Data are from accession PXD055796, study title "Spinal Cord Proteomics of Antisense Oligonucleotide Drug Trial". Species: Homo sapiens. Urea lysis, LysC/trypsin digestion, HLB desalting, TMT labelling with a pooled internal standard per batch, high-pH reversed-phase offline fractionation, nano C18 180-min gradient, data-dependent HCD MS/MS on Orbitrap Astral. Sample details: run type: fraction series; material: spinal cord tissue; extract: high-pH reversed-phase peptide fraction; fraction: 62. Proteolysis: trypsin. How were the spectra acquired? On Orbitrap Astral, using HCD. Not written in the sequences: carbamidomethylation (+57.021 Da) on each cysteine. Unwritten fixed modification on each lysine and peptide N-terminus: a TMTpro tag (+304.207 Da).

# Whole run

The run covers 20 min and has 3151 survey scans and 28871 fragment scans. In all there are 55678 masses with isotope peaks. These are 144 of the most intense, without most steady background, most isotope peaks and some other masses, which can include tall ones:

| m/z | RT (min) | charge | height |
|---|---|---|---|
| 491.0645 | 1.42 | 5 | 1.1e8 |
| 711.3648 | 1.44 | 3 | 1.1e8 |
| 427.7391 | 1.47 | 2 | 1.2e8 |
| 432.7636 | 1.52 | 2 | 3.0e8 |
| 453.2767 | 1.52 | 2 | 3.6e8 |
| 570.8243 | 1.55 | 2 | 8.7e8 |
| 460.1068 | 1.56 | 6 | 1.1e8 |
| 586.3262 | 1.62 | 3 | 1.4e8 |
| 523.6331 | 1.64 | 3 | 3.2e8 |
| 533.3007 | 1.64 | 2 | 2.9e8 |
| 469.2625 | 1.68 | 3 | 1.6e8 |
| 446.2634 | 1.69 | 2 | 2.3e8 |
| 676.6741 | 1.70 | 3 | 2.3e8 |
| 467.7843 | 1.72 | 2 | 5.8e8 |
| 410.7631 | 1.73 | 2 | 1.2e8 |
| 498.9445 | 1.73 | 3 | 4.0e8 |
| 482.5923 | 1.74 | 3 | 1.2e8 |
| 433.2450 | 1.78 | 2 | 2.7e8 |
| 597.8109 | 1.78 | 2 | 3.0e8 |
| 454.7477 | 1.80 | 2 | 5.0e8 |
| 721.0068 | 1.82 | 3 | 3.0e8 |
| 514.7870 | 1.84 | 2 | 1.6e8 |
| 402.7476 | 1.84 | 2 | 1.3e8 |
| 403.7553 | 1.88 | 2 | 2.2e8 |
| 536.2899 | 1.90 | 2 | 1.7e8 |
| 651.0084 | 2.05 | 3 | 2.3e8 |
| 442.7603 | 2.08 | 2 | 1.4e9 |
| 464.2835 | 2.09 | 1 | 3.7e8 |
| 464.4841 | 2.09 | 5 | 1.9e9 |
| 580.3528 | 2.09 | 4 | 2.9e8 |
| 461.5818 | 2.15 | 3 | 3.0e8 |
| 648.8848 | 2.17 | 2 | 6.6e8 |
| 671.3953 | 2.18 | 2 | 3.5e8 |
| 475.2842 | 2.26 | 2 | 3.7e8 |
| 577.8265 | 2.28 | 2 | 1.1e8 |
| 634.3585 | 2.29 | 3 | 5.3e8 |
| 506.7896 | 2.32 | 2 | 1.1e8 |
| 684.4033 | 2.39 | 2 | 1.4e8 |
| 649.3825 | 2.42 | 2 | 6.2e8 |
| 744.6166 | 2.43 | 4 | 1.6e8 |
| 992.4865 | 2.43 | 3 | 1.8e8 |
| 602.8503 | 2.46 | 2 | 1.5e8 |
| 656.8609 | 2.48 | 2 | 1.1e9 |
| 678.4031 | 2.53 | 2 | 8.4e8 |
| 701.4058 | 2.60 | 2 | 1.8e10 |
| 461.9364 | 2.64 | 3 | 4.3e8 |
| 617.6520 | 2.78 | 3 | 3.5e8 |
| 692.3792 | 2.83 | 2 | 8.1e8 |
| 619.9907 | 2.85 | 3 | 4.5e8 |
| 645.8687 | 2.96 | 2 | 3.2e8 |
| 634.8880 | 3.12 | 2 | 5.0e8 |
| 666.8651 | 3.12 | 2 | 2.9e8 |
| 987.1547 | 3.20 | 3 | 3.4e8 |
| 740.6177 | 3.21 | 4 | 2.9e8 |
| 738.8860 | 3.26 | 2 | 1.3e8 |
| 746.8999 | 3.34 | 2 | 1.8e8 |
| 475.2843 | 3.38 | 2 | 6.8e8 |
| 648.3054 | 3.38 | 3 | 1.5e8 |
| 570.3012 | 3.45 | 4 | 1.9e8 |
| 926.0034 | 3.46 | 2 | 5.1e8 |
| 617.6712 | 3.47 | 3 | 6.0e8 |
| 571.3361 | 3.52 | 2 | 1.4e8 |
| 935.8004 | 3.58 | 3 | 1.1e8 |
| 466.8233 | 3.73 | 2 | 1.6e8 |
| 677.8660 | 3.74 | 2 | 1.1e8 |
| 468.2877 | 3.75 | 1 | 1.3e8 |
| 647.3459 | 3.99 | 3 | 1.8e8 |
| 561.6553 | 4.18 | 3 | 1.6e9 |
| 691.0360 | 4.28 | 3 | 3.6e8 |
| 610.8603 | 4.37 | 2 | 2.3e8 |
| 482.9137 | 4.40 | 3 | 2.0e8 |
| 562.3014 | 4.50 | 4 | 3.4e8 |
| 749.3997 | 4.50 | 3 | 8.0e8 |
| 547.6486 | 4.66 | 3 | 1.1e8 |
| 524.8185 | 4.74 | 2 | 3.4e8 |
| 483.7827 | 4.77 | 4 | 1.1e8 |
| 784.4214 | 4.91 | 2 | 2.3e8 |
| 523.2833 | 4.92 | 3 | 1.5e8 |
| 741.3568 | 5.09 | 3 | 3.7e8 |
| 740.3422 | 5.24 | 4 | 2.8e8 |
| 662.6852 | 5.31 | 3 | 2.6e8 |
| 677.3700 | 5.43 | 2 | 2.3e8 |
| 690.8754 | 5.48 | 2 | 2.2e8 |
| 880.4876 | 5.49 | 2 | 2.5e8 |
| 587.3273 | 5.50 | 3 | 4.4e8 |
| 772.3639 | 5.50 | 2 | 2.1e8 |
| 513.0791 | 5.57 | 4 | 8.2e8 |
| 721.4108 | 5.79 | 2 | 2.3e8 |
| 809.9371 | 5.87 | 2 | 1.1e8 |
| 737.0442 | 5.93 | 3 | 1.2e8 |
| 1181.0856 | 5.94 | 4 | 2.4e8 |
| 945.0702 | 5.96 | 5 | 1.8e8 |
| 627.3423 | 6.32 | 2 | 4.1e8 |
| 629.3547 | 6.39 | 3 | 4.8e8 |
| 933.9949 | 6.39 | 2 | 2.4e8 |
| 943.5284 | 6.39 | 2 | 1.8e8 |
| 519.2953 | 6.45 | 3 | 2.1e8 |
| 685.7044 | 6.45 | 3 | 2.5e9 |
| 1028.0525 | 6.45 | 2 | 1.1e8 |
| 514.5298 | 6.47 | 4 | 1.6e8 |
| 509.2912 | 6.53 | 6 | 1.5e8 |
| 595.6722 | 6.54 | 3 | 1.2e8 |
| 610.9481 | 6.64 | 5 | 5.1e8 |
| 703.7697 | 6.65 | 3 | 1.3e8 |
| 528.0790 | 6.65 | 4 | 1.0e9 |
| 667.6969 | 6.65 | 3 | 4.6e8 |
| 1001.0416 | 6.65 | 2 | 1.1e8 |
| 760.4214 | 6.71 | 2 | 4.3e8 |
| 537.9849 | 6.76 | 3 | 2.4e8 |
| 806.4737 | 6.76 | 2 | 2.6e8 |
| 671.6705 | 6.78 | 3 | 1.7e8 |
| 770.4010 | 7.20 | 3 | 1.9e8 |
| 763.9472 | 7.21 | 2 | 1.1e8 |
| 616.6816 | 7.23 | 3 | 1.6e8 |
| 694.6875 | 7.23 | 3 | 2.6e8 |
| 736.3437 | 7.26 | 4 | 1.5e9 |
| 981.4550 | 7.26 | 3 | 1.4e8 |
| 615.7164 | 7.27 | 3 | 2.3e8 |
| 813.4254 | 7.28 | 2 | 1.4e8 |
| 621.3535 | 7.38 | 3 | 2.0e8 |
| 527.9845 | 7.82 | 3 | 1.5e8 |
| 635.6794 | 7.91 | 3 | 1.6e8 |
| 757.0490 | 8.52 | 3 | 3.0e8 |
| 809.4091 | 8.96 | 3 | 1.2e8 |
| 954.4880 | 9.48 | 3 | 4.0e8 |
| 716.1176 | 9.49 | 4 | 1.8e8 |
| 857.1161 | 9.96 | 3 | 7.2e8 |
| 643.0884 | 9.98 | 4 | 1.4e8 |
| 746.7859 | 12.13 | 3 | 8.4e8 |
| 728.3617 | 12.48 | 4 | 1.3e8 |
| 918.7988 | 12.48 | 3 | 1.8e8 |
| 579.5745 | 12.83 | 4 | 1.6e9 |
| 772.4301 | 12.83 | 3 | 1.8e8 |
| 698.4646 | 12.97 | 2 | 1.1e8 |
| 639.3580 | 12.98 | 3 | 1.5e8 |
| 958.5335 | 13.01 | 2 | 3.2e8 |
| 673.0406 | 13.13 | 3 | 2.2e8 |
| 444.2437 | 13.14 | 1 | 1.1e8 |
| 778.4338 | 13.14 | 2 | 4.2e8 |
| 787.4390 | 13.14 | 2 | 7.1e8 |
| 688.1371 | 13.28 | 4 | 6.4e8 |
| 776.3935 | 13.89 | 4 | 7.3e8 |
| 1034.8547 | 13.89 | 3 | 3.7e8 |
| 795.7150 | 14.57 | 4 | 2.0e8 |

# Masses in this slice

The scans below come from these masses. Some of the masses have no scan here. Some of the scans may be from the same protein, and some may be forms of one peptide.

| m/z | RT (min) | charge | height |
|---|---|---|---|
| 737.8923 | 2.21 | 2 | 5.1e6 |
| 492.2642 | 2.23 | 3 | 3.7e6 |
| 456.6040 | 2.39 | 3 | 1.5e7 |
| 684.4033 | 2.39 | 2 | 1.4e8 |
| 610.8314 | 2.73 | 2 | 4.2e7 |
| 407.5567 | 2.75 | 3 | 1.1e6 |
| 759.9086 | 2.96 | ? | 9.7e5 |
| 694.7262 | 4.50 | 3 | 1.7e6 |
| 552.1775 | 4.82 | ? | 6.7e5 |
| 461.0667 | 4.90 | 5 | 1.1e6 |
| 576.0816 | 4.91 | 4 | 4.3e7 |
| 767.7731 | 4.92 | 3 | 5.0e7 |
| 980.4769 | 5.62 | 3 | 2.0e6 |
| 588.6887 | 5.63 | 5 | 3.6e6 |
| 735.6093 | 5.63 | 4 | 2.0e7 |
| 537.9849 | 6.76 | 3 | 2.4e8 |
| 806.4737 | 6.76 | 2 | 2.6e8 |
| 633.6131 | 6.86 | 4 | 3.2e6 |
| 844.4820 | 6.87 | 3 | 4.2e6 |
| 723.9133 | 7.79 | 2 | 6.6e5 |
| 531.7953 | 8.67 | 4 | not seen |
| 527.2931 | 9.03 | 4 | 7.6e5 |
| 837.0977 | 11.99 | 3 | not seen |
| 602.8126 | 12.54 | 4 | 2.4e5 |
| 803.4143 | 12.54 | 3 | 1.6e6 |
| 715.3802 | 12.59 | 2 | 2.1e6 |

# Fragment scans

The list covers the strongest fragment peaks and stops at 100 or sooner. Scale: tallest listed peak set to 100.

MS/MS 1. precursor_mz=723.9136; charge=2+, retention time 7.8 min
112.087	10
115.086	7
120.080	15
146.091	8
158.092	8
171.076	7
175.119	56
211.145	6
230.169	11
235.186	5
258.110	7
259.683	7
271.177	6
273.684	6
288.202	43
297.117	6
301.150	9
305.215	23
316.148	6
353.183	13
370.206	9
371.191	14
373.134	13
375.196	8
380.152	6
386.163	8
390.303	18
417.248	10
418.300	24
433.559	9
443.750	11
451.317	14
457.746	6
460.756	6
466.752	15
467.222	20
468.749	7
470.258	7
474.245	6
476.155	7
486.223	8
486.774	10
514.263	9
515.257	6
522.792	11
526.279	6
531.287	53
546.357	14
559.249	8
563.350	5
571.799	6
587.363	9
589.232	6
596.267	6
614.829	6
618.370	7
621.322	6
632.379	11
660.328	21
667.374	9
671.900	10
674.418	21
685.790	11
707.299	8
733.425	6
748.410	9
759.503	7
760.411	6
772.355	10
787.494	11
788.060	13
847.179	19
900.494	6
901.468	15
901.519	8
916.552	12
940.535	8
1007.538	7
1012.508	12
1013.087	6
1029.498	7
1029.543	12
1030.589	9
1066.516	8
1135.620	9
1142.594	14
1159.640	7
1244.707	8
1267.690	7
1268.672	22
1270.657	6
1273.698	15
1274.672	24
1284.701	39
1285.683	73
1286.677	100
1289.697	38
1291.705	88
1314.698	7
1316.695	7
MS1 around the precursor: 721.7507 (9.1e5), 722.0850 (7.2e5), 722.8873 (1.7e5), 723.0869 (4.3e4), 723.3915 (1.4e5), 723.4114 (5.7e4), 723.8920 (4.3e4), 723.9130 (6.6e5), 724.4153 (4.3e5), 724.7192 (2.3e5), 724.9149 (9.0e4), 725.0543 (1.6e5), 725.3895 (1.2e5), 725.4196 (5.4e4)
Peak labels:
y1	175.119
y2	288.202
y3	417.248
y4	531.287
y5	660.328
y7	901.468
y8	1029.543
b1	418.300
b2	546.357
b3	674.418
b4	787.494
b5	916.552
b6	1030.589
b7	1159.640
y1-17	158.092
y2-17	271.177
y4-17	514.263
y8-17	1012.508
b7-17	1142.594
a1	390.303
a4	759.503
QLE-18 internal	353.183
QLE internal	371.191
ENE internal	373.134
LENE internal	486.223
Imm-R-17	112.087
whole tag	305.215
Likeliest peptide: IQQLENELR - 99%
Source protein: Neurofilament medium polypeptide (NEFM, P07197)

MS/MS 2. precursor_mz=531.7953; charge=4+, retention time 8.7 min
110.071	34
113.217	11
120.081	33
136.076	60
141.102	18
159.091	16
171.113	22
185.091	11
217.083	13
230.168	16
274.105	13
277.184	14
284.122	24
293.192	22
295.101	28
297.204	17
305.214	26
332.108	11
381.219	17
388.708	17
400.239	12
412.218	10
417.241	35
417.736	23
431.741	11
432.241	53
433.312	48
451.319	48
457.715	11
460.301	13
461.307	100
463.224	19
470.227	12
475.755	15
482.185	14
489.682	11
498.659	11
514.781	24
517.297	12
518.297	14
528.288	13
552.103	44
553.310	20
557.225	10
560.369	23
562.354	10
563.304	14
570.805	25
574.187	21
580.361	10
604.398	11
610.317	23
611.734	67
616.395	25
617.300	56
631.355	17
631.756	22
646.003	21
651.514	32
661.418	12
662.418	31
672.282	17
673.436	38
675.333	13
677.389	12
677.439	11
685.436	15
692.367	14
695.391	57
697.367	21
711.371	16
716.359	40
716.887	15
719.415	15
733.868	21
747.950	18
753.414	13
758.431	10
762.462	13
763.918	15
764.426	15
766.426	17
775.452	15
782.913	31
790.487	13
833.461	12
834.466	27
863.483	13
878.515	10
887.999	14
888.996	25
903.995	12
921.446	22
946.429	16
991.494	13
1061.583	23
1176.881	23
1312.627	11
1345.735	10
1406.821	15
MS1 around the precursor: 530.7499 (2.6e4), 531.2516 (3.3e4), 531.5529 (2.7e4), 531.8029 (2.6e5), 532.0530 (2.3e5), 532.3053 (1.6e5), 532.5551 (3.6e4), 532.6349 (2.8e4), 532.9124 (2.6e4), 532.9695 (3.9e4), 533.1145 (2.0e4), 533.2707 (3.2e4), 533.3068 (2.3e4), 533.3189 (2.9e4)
Peak labels:
y1	451.319
y2	580.361
y3	695.391
y4	766.426
y5	863.483
y5^2	432.241
y6^2	475.755
y12^2	782.913
b2	461.307
b3	560.369
b4	661.418
b6	833.461
b8	1061.583
y2-18	562.354
y3-18	677.389
b5-18	758.431
a2	433.312
TN(deam)G internal	274.105
PAD internal	284.122
whole tag	305.214
Likeliest peptide: GVVTN(deam)GLDLSPADEK - 95%
Source protein: Neurofilament medium polypeptide (NEFM, P07197)

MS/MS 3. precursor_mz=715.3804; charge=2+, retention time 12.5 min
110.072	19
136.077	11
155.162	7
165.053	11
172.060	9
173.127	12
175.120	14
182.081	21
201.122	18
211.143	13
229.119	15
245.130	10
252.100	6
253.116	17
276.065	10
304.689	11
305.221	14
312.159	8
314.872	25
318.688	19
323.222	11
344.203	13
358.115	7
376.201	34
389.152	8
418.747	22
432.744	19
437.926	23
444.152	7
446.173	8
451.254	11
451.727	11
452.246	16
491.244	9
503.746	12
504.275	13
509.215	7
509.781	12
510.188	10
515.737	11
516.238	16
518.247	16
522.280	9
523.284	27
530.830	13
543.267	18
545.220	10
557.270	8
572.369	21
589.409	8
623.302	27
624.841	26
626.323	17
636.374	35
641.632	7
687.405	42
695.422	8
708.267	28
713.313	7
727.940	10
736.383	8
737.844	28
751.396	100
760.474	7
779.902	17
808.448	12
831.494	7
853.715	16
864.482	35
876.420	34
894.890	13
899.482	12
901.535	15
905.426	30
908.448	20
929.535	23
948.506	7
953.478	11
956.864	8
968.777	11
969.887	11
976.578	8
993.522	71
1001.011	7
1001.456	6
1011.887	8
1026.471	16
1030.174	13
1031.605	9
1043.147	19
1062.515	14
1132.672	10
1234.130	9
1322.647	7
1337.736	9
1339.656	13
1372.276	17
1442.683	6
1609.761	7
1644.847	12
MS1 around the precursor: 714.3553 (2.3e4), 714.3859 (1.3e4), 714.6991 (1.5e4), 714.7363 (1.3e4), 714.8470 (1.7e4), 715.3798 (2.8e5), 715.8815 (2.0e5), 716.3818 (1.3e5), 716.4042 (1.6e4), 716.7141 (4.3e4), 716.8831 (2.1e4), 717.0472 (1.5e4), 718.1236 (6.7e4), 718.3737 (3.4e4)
Peak labels:
y1	182.081
y2	253.116
b1	452.246
b2	523.284
b3	636.374
b4	751.396
b5	864.482
b6	993.522
b3-64	572.369
Imm-Y	136.077
Likeliest peptide: M(ox)ALDIEIAAY - 99%
Source protein: Neurofilament medium polypeptide (NEFM, P07197) (or a close relative)

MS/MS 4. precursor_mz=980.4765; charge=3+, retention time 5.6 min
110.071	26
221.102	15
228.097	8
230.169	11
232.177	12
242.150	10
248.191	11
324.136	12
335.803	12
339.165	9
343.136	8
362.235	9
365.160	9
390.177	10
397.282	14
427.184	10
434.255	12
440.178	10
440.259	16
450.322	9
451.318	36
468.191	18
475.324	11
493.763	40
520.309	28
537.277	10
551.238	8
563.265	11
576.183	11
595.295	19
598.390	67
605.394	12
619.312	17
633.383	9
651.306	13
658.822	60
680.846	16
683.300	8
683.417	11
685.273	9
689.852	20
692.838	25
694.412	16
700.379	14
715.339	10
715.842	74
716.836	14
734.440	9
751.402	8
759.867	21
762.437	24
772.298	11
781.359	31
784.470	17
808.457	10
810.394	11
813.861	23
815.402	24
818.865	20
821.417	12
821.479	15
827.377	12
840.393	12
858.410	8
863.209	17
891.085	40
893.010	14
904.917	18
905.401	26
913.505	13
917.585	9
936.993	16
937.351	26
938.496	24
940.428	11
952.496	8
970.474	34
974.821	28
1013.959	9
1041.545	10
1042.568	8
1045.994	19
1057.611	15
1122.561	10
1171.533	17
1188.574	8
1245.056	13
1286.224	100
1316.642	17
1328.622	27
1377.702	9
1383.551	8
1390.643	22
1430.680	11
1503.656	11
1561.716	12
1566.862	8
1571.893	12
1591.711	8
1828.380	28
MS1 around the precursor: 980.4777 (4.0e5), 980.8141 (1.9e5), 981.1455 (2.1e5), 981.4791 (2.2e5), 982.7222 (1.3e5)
Peak labels:
y1	451.318
y2	598.390
y3	784.470
y4	913.505
y5	1042.568
y8^2	689.852
y14^2	1045.994
b2	520.309
b3	633.383
b4	762.437
b6^2	493.763
b7^2	537.277
b8	1188.574
b9	1316.642
b9^2	658.822
b10	1430.680
b10^2	715.842
b11	1561.716
b11^2	781.359
b15^2	1013.959
b17^2	1171.533
b18^2	1245.056
y8-18^2	680.846
b13-18^2	904.917
b13-17^2	905.401
b14-18^2	940.428
a3	605.394
precursor-17^3	974.821
Imm-H	110.071
Likeliest peptide: SQLESHSDQNMHQAEEWFK - 99%
Source protein: Neurofilament medium polypeptide (NEFM, P07197)

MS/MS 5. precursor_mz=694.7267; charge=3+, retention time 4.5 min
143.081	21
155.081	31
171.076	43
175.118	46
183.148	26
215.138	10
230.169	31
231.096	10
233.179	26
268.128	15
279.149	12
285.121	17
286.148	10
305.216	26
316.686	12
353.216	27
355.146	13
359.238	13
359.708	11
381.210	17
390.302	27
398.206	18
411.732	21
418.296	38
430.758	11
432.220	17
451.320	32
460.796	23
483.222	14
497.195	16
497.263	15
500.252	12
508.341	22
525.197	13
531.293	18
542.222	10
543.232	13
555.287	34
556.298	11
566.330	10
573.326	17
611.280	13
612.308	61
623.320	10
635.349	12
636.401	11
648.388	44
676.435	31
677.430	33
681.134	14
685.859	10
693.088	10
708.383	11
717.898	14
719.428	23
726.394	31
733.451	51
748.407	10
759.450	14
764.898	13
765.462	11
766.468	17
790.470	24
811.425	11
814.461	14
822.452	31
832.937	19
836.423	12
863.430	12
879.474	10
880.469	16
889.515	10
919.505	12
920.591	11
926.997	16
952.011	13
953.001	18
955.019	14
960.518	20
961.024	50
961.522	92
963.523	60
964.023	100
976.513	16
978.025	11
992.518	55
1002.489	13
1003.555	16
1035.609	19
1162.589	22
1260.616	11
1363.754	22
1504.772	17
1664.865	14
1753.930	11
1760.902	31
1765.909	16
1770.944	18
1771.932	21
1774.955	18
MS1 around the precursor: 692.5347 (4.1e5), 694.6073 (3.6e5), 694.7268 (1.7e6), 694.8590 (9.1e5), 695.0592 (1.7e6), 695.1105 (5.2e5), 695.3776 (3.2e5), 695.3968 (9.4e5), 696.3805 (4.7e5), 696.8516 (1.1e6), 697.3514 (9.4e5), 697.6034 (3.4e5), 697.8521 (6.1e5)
Peak labels:
y1	175.118
y3	359.238
y5	920.591
y5^2	460.796
y6	1035.609
y9	1363.754
y10^2	717.898
y12	1664.865
y12^2	832.937
b1	418.296
b3	648.388
b4	719.428
b5	790.470
b6	919.505
b8	1162.589
y7-18^2	573.326
a1	390.302
whole tag	305.216
Likeliest peptide: LTEAAEQN(deam)KEAIR - 99%
Source protein: Neurofilament medium polypeptide (NEFM, P07197)

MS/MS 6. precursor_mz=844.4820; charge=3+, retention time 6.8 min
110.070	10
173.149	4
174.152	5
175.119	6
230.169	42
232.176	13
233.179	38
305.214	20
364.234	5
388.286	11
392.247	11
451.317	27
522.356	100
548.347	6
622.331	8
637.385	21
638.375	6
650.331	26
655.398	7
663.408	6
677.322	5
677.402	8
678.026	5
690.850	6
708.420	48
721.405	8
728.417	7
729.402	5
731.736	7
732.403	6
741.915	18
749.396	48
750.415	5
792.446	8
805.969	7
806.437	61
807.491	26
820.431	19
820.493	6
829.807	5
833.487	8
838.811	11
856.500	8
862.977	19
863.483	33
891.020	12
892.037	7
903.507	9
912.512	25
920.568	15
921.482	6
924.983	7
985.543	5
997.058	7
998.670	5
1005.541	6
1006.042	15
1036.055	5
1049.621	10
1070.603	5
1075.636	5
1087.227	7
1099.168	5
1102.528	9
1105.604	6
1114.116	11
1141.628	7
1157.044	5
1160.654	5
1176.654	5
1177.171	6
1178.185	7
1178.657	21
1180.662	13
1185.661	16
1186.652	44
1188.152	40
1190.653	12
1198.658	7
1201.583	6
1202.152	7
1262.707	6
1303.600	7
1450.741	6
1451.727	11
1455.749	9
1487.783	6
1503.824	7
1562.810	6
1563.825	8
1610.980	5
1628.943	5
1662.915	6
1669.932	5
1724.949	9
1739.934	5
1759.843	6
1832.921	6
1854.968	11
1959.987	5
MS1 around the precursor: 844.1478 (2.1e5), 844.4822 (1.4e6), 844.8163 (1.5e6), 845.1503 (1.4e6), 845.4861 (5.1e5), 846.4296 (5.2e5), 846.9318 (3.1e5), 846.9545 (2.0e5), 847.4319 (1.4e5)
Peak labels:
y1	451.317
y2	522.356
y3	637.385
y4	708.420
y5	807.491
y6	920.568
y7	1049.621
y8	1178.657
y9	1610.980
y9^2	805.969
y10^2	856.500
y11^2	892.037
y14^2	1070.603
b1	392.247
b3	650.331
b4	749.396
b5	820.431
b6	921.482
b7^2	677.402
b8^2	741.915
b9^2	806.437
b10	1724.949
b10^2	862.977
b11^2	912.512
b13^2	1005.541
y8-18	1160.654
y13-18^2	997.058
b11-18^2	903.507
a3	622.331
a4	721.405
precursor-17^3	838.811
whole tag	305.214
b10^2 iso1	863.483
b13^2 iso1	1006.042
Likeliest peptide: SEEVATKEELVADAK - 99%
Source protein: Neurofilament medium polypeptide (NEFM, P07197)

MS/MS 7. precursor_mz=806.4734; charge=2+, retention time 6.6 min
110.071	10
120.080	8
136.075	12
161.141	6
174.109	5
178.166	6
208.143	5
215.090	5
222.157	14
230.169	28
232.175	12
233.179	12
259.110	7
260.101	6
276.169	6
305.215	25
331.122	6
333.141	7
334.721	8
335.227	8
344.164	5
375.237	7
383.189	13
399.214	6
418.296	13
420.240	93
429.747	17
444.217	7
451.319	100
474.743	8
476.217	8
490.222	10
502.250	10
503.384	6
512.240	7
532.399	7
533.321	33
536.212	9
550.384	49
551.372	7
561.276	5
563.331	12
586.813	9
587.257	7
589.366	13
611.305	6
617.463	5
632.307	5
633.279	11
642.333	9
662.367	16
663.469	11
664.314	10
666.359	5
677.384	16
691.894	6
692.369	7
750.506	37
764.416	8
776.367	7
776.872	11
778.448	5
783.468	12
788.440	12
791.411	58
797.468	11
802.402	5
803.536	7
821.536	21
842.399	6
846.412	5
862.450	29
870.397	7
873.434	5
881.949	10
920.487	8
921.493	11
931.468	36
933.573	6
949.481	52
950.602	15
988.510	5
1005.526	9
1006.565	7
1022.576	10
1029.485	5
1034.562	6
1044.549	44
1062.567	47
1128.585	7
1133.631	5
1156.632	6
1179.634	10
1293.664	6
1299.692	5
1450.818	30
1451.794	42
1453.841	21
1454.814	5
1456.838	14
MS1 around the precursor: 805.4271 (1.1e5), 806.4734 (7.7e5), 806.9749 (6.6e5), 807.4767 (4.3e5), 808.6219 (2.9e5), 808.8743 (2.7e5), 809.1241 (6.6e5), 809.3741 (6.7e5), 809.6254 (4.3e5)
Peak labels:
y1	451.319
y2	550.384
y3	663.469
y4	750.506
y5	821.536
y6	950.602
b1	420.240
b2	533.321
b3	662.367
b4	791.411
b5	862.450
b6	949.481
b7	1062.567
y5-18	803.536
y6-17	933.573
b6-18	931.468
b7-18	1044.549
a7	1034.562
precursor-18^2	797.468
whole tag	305.215
Likeliest peptide: DIEEASLVK - 99%
Source protein: Neurofilament medium polypeptide (NEFM, P07197)

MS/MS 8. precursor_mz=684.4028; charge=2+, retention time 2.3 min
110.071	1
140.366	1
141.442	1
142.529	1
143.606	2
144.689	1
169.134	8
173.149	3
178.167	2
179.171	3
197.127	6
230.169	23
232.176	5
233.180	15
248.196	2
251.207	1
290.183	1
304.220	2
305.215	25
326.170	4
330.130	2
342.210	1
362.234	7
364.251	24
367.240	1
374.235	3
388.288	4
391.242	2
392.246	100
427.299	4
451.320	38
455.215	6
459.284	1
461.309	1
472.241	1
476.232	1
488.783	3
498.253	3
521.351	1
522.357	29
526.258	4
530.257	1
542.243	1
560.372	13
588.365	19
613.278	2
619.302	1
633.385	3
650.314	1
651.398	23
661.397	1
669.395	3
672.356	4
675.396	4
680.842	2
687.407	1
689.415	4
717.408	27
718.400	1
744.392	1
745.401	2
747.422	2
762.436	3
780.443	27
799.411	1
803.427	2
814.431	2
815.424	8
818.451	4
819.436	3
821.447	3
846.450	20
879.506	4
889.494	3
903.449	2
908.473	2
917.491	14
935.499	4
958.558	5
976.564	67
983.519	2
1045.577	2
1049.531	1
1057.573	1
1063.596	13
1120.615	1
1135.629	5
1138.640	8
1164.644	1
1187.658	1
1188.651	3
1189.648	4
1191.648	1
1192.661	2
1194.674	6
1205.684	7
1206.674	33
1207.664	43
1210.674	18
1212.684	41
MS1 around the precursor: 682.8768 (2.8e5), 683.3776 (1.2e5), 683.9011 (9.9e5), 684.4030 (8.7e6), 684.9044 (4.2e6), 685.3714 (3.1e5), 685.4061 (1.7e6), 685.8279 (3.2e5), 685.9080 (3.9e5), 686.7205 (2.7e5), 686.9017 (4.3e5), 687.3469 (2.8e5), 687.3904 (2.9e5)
Peak labels:
y1	451.320
y2	522.357
y3	651.398
y4	780.443
y5	879.506
y6	976.564
y6^2	488.783
b1	392.246
b3	588.365
b4	717.408
b5	846.450
b6	917.491
y3-18	633.385
y4-18	762.436
y6-18	958.558
a1	364.251
a2	461.309
a3	560.372
a4	689.415
a5	818.451
a6	889.494
precursor-18^2	675.396
PV-28 internal	169.134
PV internal	197.127
PVE internal	326.170
EEA internal	330.130
PVEE internal	455.215
whole tag	305.215
Likeliest peptide: SPVEEAK - 99%
Source protein: Neurofilament medium polypeptide (NEFM, P07197)

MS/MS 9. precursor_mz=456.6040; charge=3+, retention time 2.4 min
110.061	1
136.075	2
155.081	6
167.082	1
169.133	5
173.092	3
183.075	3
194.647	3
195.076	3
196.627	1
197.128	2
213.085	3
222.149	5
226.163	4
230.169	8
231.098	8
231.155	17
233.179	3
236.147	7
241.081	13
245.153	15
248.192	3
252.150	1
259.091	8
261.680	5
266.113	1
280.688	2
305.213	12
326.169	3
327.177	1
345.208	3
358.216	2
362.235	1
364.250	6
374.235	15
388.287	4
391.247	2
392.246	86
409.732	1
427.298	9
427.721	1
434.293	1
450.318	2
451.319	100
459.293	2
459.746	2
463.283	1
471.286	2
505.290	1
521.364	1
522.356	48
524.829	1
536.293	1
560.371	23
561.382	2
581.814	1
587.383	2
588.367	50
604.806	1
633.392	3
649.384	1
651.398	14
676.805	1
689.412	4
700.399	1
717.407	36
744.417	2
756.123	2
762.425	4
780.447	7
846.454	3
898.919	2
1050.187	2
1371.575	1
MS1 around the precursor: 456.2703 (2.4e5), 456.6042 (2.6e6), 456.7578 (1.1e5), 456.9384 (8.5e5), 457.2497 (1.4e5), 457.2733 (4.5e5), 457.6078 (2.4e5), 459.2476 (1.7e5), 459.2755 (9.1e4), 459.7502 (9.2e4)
Same neutral mass as scan 8, in a different charge state and at about the same time. Recurring here: scan 8's b1, b3, b4, b5, y1, y2, y3 and y4.
Peak labels:
y1	451.319
y1^2	226.163
y2	522.356
y2^2	261.680
y3	651.398
y4	780.447
b1	392.246
b3	588.367
b4	717.407
b5	846.454
y1-17	434.293
y3-18	633.392
y4-18	762.425
b2-18	471.286
a1	364.250
a3	560.371
a4	689.412
PV-28 internal	169.133
PV internal	197.128
EE-28 internal	231.098
EE-18 internal	241.081
EE internal	259.091
PVE internal	326.169
whole tag	305.213
Likeliest peptide: SPVEEAK - 99%
Source protein: Neurofilament medium polypeptide (NEFM, P07197)

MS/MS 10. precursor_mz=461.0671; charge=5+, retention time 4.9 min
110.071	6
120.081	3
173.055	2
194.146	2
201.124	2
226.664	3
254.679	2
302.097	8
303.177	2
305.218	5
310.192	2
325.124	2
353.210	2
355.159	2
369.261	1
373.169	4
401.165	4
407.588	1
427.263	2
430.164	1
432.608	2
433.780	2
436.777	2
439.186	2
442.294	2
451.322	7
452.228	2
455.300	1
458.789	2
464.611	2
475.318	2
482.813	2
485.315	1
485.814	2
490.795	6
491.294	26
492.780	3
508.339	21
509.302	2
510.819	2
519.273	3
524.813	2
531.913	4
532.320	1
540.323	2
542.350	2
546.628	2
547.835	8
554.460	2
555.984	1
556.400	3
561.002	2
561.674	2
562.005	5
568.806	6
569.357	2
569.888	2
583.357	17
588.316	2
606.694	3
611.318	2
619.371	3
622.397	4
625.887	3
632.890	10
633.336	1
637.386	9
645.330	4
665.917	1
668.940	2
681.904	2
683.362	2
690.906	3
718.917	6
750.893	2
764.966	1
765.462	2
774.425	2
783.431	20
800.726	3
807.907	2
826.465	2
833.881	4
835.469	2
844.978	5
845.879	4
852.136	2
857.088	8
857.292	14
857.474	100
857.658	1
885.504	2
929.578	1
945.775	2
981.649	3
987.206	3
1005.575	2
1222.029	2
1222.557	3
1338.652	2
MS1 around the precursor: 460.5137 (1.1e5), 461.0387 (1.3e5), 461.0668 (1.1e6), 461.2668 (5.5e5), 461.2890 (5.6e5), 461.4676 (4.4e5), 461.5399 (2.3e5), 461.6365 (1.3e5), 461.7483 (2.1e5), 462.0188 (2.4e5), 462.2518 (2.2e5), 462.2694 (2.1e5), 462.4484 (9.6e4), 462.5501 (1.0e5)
Peak labels:
y1	451.322
y2	508.339
y2^2	254.679
y3	637.386
y7^2	519.273
y8^2	568.806
b1^2	369.261
b2^2	433.780
b3^2	491.294
b4^2	547.835
b5^2	583.357
b6^2	632.890
b8^2	718.917
b9^2	783.431
y3-18	619.371
y3-18^2	310.192
b7-17^2	681.904
b9-18^2	774.425
N(deam)GE internal	302.097
VN(deam)GE internal	401.165
Likeliest peptide: KEDIAVN(deam)GEVEGK - 95%
Source protein: Neurofilament medium polypeptide (NEFM, P07197)

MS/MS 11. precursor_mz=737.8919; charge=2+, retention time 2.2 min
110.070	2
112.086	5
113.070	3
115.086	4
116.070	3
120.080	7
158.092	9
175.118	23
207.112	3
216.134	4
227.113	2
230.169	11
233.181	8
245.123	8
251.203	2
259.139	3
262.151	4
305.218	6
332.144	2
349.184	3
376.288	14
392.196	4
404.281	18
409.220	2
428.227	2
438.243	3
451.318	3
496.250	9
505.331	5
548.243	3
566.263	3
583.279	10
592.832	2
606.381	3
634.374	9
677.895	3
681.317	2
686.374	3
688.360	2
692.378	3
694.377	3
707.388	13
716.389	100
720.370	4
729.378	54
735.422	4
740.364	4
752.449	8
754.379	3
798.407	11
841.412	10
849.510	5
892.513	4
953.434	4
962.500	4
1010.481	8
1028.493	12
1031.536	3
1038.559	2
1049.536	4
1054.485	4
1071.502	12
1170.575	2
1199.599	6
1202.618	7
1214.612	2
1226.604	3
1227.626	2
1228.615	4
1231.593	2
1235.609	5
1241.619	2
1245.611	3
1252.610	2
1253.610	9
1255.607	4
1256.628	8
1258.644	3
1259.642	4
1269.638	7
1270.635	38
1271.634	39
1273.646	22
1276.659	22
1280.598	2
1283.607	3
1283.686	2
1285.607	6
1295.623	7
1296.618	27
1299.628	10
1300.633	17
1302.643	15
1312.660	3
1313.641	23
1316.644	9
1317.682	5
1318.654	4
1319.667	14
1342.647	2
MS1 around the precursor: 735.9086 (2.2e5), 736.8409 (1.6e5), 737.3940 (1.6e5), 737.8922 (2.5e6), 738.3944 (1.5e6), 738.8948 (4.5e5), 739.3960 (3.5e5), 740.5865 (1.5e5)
Peak labels:
y1	175.118
y2	262.151
y3	409.220
y4	496.250
y5	583.279
y6	740.364
y7	841.412
y9	1071.502
b1	404.281
b2	505.331
b3	634.374
b4	735.422
b5	892.513
y1-17	158.092
y2-17	245.123
y3-17	392.196
y5-17	566.263
y8-17	953.434
y9-17	1054.485
b5-17^2	438.243
b6-17	962.500
b7-17	1049.536
a1	376.288
a3	606.381
precursor-17^2	729.378
TET internal	332.144
Imm-R-17	112.086
Imm-F	120.080
Likeliest peptide: VTETR(cit)SSFSR - 90%
Source protein: Neurofilament medium polypeptide (NEFM, P07197)

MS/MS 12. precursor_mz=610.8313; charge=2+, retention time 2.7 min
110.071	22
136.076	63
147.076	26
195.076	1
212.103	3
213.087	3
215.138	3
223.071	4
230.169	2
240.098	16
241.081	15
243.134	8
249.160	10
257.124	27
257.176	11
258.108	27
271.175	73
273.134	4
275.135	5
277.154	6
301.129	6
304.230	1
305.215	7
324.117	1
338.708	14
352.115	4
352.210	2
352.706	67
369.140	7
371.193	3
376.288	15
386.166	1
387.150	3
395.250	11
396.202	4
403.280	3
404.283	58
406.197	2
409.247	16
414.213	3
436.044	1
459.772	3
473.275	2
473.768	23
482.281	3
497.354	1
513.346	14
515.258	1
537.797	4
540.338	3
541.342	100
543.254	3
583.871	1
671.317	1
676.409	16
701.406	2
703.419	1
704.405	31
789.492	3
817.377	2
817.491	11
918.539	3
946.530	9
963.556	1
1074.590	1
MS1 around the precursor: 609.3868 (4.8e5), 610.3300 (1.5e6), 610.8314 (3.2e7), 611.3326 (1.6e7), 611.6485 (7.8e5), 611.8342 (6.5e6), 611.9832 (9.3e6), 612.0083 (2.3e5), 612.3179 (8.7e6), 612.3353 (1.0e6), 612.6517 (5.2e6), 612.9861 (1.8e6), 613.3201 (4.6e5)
Peak labels:
y1	147.076
y2	275.135
y6	817.377
b1	404.283
b2	541.342
b3	704.405
b4	817.491
b4^2	409.247
b5	946.530
b5^2	473.768
b6	1074.590
b6^2	537.797
y2-18	257.124
y2-17	258.108
y3-18	386.166
y3-17	387.150
a1	376.288
a2	513.346
a3	676.409
a4	789.492
a5	918.539
LE-28 internal	215.138
LE internal	243.134
YL-28 internal	249.160
HY-28 internal	273.134
YL internal	277.154
HY internal	301.129
LEQ internal	371.193
YLE internal	406.197
HYL internal	414.213
HYLE internal	543.254
Imm-H	110.071
Imm-Y	136.076
whole tag	305.215
Likeliest peptide: VHYLEQQ - 98%
Source protein: Neurofilament medium polypeptide (NEFM, P07197)

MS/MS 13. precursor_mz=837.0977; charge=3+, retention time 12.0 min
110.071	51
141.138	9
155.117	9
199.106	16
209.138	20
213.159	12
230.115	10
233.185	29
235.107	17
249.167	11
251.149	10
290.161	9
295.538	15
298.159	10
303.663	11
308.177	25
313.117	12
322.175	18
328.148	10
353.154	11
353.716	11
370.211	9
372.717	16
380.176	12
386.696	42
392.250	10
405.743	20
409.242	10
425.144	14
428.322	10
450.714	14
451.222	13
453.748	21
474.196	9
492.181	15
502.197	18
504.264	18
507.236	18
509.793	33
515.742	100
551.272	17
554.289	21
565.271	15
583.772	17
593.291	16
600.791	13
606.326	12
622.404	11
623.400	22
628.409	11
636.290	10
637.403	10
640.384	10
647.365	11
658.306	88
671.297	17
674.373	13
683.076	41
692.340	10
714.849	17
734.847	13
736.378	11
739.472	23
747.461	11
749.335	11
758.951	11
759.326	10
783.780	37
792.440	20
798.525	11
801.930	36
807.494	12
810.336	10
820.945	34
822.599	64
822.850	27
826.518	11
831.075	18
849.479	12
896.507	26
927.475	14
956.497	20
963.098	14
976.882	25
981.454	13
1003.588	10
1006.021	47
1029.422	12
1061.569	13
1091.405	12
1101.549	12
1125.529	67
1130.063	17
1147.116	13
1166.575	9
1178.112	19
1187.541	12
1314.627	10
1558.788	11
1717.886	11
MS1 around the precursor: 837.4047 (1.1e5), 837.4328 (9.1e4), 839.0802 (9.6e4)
Peak labels:
y3	370.211
b1	392.250
b3^2	322.175
b4^2	386.696
b5^2	451.222
b6^2	515.742
b7^2	565.271
b8^2	600.791
b9^2	658.306
b10^2	714.849
b14^2	927.475
b6-17^2	507.236
b18-18^2	1130.063
Imm-H	110.071
Likeliest peptide: SNHEEEVADLLAQIQASHIT - 98%
Source protein: Neurofilament medium polypeptide (NEFM, P07197)

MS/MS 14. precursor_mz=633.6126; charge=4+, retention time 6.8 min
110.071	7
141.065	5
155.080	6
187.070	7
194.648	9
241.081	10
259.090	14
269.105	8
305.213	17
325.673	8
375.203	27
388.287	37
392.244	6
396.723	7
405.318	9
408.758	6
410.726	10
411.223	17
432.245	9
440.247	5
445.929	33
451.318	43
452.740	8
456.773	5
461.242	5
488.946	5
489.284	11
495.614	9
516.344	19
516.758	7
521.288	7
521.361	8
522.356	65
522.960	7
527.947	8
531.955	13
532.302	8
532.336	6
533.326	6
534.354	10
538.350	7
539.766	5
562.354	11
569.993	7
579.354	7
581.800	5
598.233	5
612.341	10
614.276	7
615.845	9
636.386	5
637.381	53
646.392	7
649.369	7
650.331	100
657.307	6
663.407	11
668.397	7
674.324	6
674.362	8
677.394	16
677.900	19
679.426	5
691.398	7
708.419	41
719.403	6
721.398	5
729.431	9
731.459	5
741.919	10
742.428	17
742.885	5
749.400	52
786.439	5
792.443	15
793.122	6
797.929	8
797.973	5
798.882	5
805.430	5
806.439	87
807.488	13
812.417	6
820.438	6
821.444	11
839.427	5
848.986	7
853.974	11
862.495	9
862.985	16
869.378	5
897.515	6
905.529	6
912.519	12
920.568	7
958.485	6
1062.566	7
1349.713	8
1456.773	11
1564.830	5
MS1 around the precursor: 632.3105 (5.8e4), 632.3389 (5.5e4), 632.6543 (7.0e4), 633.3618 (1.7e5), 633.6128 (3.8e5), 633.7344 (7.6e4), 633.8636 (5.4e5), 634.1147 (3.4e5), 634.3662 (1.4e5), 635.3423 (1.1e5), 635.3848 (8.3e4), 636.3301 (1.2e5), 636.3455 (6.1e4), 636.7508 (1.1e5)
The same neutral mass as scan 6, at another charge and at about the same time. Recurring here: scan 6's b10^2, b11^2, y1, y2, y3, y4, y5 and y6.
Peak labels:
y1	451.318
y2	522.356
y3	637.381
y4	708.419
y5	807.488
y6	920.568
b1	392.244
b2	521.288
b3	650.331
b4	749.400
b5	820.438
b7^2	677.394
b8^2	741.919
b9^2	806.439
b10^2	862.985
b11^2	912.519
y4-17	691.398
b7-18^2	668.397
b9-17^2	797.929
b10-18^2	853.974
a5	792.443
AD internal	187.070
EE-18 internal	241.081
EE internal	259.090
TK-18 internal	516.344
TK internal	534.354
KE internal	562.354
whole tag	305.213
b7^2 iso1	677.900
Likeliest peptide: SEEVATKEELVADAK - 99%
Source protein: Neurofilament medium polypeptide (NEFM, P07197)

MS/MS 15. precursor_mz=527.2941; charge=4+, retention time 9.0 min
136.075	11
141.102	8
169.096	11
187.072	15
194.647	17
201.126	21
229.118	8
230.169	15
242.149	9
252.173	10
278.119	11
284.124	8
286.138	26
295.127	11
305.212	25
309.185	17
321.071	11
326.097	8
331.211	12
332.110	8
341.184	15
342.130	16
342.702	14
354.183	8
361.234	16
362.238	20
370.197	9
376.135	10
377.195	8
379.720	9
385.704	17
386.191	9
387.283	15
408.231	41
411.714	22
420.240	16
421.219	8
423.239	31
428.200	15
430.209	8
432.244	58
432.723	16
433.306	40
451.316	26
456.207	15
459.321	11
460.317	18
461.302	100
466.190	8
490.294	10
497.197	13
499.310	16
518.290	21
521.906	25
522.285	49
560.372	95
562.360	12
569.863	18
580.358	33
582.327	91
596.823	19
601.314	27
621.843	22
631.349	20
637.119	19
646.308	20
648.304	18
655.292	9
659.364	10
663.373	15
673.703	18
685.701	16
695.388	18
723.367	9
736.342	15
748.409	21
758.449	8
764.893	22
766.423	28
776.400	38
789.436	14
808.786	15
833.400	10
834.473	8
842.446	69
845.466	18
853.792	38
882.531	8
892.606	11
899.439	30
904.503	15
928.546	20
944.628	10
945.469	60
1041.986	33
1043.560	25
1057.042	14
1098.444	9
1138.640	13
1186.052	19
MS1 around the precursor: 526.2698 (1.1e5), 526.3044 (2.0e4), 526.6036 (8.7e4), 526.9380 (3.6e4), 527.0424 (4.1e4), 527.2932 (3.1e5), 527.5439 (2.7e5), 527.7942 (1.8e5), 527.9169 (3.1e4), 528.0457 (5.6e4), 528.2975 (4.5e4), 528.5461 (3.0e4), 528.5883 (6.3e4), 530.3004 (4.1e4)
Against scan 2, this peptide measures about 18.00 Da lighter. Shared peaks include scan 2's b2, b3, y1, y2, y3, y4 and y5^2. Shifted by that mass: scan 2's b8 to 1043.560.
Peak labels:
y1	451.316
y2	580.358
y3	695.388
y4	766.423
y5^2	432.244
y11^2	723.367
b1	362.238
b2	461.302
b3	560.372
b5	758.449
b7	928.546
b8	1043.560
y2-18	562.360
y4-18	748.409
y5-18	845.466
y5-18^2	423.239
y12-18^2	764.893
b9-18	1138.640
a2	433.306
PAD internal	284.124
GLD internal	286.138
whole tag	305.212
Likeliest peptide: GVVTN(-nh3)GLDLSPADEK - 75% / another sequence or form - 25%
Source protein: Neurofilament medium polypeptide (NEFM, P07197), if the peptide is right

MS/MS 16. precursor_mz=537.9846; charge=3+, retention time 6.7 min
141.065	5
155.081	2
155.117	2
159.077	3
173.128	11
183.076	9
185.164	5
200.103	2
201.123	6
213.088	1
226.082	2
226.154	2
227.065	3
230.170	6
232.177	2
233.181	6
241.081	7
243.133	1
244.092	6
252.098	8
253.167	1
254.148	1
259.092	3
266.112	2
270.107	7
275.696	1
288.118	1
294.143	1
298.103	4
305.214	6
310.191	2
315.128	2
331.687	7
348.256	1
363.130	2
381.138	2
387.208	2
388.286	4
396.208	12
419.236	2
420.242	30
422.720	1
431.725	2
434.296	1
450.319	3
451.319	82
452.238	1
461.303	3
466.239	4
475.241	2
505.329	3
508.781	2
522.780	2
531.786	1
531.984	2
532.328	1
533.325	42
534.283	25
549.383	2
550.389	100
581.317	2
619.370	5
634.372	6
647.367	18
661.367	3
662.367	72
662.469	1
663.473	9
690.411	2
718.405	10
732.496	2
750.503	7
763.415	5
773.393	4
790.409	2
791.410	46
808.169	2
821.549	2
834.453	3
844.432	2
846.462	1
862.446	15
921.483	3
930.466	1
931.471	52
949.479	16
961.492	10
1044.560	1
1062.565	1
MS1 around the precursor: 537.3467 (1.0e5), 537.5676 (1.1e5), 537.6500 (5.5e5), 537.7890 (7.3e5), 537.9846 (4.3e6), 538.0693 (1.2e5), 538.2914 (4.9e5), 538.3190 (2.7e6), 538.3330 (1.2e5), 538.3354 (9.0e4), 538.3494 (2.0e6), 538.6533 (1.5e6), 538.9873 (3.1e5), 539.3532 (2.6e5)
The same neutral mass as scan 7, in a different charge state and at about the same time. The peaks in common include that scan's b5, b6, b7, y1, y2, y3, y4 and y5.
Peak labels:
y1	451.319
y2	550.389
y2^2	275.696
y3	663.473
y4	750.503
y5	821.549
b1	420.242
b2	533.325
b3	662.367
b4	791.410
b5	862.446
b6	949.479
b7	1062.565
y1-17	434.296
y4-18	732.496
b4-18	773.393
b5-18	844.432
b6-18	931.471
b7-18	1044.560
a2	505.329
a3	634.372
a4	763.415
a5	834.453
a6	921.483
precursor-18^3	531.984
AS-18 internal	141.065
AS internal	159.077
SL-28 internal	173.128
SL internal	201.123
EE-18 internal	241.081
IE internal	243.133
EE internal	259.092
EAS-18 internal	270.107
EAS internal	288.118
whole tag	305.214
Likeliest peptide: DIEEASLVK - 99%
Source protein: Neurofilament medium polypeptide (NEFM, P07197)

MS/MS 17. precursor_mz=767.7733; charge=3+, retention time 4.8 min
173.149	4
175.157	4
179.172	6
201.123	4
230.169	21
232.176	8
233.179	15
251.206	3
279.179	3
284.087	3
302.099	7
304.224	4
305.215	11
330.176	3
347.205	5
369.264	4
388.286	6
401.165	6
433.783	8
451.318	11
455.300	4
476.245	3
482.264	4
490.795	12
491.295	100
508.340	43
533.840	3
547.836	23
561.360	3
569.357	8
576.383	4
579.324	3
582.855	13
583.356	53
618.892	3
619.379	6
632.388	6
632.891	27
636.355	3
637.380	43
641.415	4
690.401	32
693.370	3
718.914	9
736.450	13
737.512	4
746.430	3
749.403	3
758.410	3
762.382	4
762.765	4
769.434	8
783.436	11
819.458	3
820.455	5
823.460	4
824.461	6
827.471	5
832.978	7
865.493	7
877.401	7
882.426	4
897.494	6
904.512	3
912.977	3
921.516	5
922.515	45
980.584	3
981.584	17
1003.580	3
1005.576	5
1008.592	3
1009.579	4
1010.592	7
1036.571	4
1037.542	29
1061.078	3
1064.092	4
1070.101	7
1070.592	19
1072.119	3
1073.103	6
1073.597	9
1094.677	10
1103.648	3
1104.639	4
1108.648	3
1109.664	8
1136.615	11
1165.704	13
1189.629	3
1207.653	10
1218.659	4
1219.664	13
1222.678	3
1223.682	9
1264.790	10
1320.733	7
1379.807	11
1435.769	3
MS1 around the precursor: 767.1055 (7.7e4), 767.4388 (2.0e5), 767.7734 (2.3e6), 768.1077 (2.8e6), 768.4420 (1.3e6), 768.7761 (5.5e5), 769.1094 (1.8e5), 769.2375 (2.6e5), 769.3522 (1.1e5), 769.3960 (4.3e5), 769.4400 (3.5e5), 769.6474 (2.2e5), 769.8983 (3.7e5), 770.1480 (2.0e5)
Same neutral mass as scan 10, in a different charge state and at about the same time. Recurring here: scan 10's b4^2, b5^2, b6^2, b8^2, b9^2, y1, y2 and y3.
Peak labels:
y1	451.318
y2	508.340
y3	637.380
y4	736.450
y5	865.493
y6	922.515
y7	1037.542
y8	1136.615
y9	1207.653
y10	1320.733
y11	1435.769
b1	737.512
b1^2	369.264
b2^2	433.783
b3	981.584
b3^2	491.295
b4	1094.677
b4^2	547.836
b5	1165.704
b5^2	583.356
b6	1264.790
b6^2	632.891
b7	1379.807
b7^2	690.401
b8^2	718.914
b9^2	783.436
b10^2	832.978
b11^2	897.494
y3-18	619.379
y6-18	904.512
y9-18	1189.629
b10-17^2	824.461
N(deam)GE-18 internal	284.087
N(deam)GE internal	302.099
VN(deam)GE internal	401.165
whole tag	305.215
Likeliest peptide: KEDIAVN(deam)GEVEGK - 99%
Source protein: Neurofilament medium polypeptide (NEFM, P07197)

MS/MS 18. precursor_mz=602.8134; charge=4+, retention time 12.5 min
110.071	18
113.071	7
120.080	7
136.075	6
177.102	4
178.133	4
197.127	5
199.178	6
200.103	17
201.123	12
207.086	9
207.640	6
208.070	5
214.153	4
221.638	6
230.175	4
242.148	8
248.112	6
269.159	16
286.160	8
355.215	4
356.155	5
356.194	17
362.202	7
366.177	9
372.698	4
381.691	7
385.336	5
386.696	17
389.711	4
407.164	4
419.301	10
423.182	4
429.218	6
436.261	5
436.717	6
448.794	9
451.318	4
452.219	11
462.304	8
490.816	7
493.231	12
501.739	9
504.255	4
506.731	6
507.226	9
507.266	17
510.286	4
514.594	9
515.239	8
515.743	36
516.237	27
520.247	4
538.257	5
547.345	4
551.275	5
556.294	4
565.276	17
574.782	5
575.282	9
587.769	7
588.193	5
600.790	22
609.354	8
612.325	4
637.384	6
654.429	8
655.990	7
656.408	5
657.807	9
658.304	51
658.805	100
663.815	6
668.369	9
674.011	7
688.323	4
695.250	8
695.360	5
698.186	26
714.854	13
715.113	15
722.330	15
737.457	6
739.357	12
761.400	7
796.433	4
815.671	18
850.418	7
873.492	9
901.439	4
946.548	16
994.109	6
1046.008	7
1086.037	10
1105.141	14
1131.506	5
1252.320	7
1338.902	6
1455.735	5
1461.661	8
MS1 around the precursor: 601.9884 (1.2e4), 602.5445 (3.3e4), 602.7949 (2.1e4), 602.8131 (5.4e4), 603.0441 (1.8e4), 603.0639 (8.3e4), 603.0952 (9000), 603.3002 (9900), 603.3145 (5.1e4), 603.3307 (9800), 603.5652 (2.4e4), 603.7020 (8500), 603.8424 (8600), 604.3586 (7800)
Compared with scan 13, this peptide measures about 101.05 Da lighter. The peaks in common include scan 13's b4^2, b6^2, b7^2, b8^2, b9^2 and b10^2. Moved by the same mass: that scan's y3 to 269.159 (y2 here).
Peak labels:
y2	269.159
y3	356.194
y6	668.369
y7	796.433
b4^2	386.696
b5	901.439
b6^2	515.743
b7^2	565.276
b8^2	600.790
b9^2	658.304
b10^2	714.854
y5-17	538.257
y7-18^2	389.711
b6-18^2	506.731
b6-17^2	507.226
Imm-H	110.071
Likeliest peptide: SNHEEEVADLLAQIQASHI - 99%
Source protein: Neurofilament medium polypeptide (NEFM, P07197)

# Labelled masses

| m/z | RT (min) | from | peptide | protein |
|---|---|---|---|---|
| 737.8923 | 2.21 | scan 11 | VTETR(cit)SSFSR | NEFM |
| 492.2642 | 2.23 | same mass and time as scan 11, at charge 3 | VTETR(cit)SSFSR | NEFM |
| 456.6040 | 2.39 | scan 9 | SPVEEAK | NEFM |
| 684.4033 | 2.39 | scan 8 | SPVEEAK | NEFM |
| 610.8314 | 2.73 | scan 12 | VHYLEQQ | NEFM |
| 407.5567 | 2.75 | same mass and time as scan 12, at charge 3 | VHYLEQQ | NEFM |
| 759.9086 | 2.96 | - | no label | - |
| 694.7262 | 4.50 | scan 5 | LTEAAEQN(deam)KEAIR | NEFM |
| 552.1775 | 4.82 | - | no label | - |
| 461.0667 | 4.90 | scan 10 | KEDIAVN(deam)GEVEGK | NEFM |
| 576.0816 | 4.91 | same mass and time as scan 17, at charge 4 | KEDIAVN(deam)GEVEGK | NEFM |
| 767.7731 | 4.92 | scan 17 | KEDIAVN(deam)GEVEGK | NEFM |
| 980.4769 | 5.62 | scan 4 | SQLESHSDQNMHQAEEWFK | NEFM |
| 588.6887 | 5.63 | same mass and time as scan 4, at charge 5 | SQLESHSDQNMHQAEEWFK | NEFM |
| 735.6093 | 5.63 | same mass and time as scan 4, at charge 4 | SQLESHSDQNMHQAEEWFK | NEFM |
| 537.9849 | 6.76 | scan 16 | DIEEASLVK | NEFM |
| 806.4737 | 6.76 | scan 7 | DIEEASLVK | NEFM |
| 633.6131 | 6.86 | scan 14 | SEEVATKEELVADAK | NEFM |
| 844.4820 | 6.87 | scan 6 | SEEVATKEELVADAK | NEFM |
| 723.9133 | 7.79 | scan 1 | IQQLENELR | NEFM |
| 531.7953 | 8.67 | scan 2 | GVVTN(deam)GLDLSPADEK | NEFM |
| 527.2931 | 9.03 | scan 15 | GVVTN(-nh3)GLDLSPADEK (uncertain) | NEFM, if the peptide is right |
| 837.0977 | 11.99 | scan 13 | SNHEEEVADLLAQIQASHIT | NEFM |
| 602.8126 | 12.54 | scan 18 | SNHEEEVADLLAQIQASHI | NEFM |
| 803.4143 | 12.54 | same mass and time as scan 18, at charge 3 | SNHEEEVADLLAQIQASHI | NEFM |
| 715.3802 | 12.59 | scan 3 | M(ox)ALDIEIAAY | NEFM (or a close relative) |

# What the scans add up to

- Scans 1, 2, 3, 4, 5, 6, 7, 8, 9, 10, 11, 12, 13, 14, 16, 17 and 18: 13 peptides of Neurofilament medium polypeptide (NEFM, P07197). These scans cover residues 17-26, 119-125, 209-217, 236-255, 275-293, 299-311, 363-371, 392-401, 592-606, 685-691, 797-809 and 828-842 of its 916 residues. 1 of the peptides could also come from a close relative. Scan 15 may belong here too.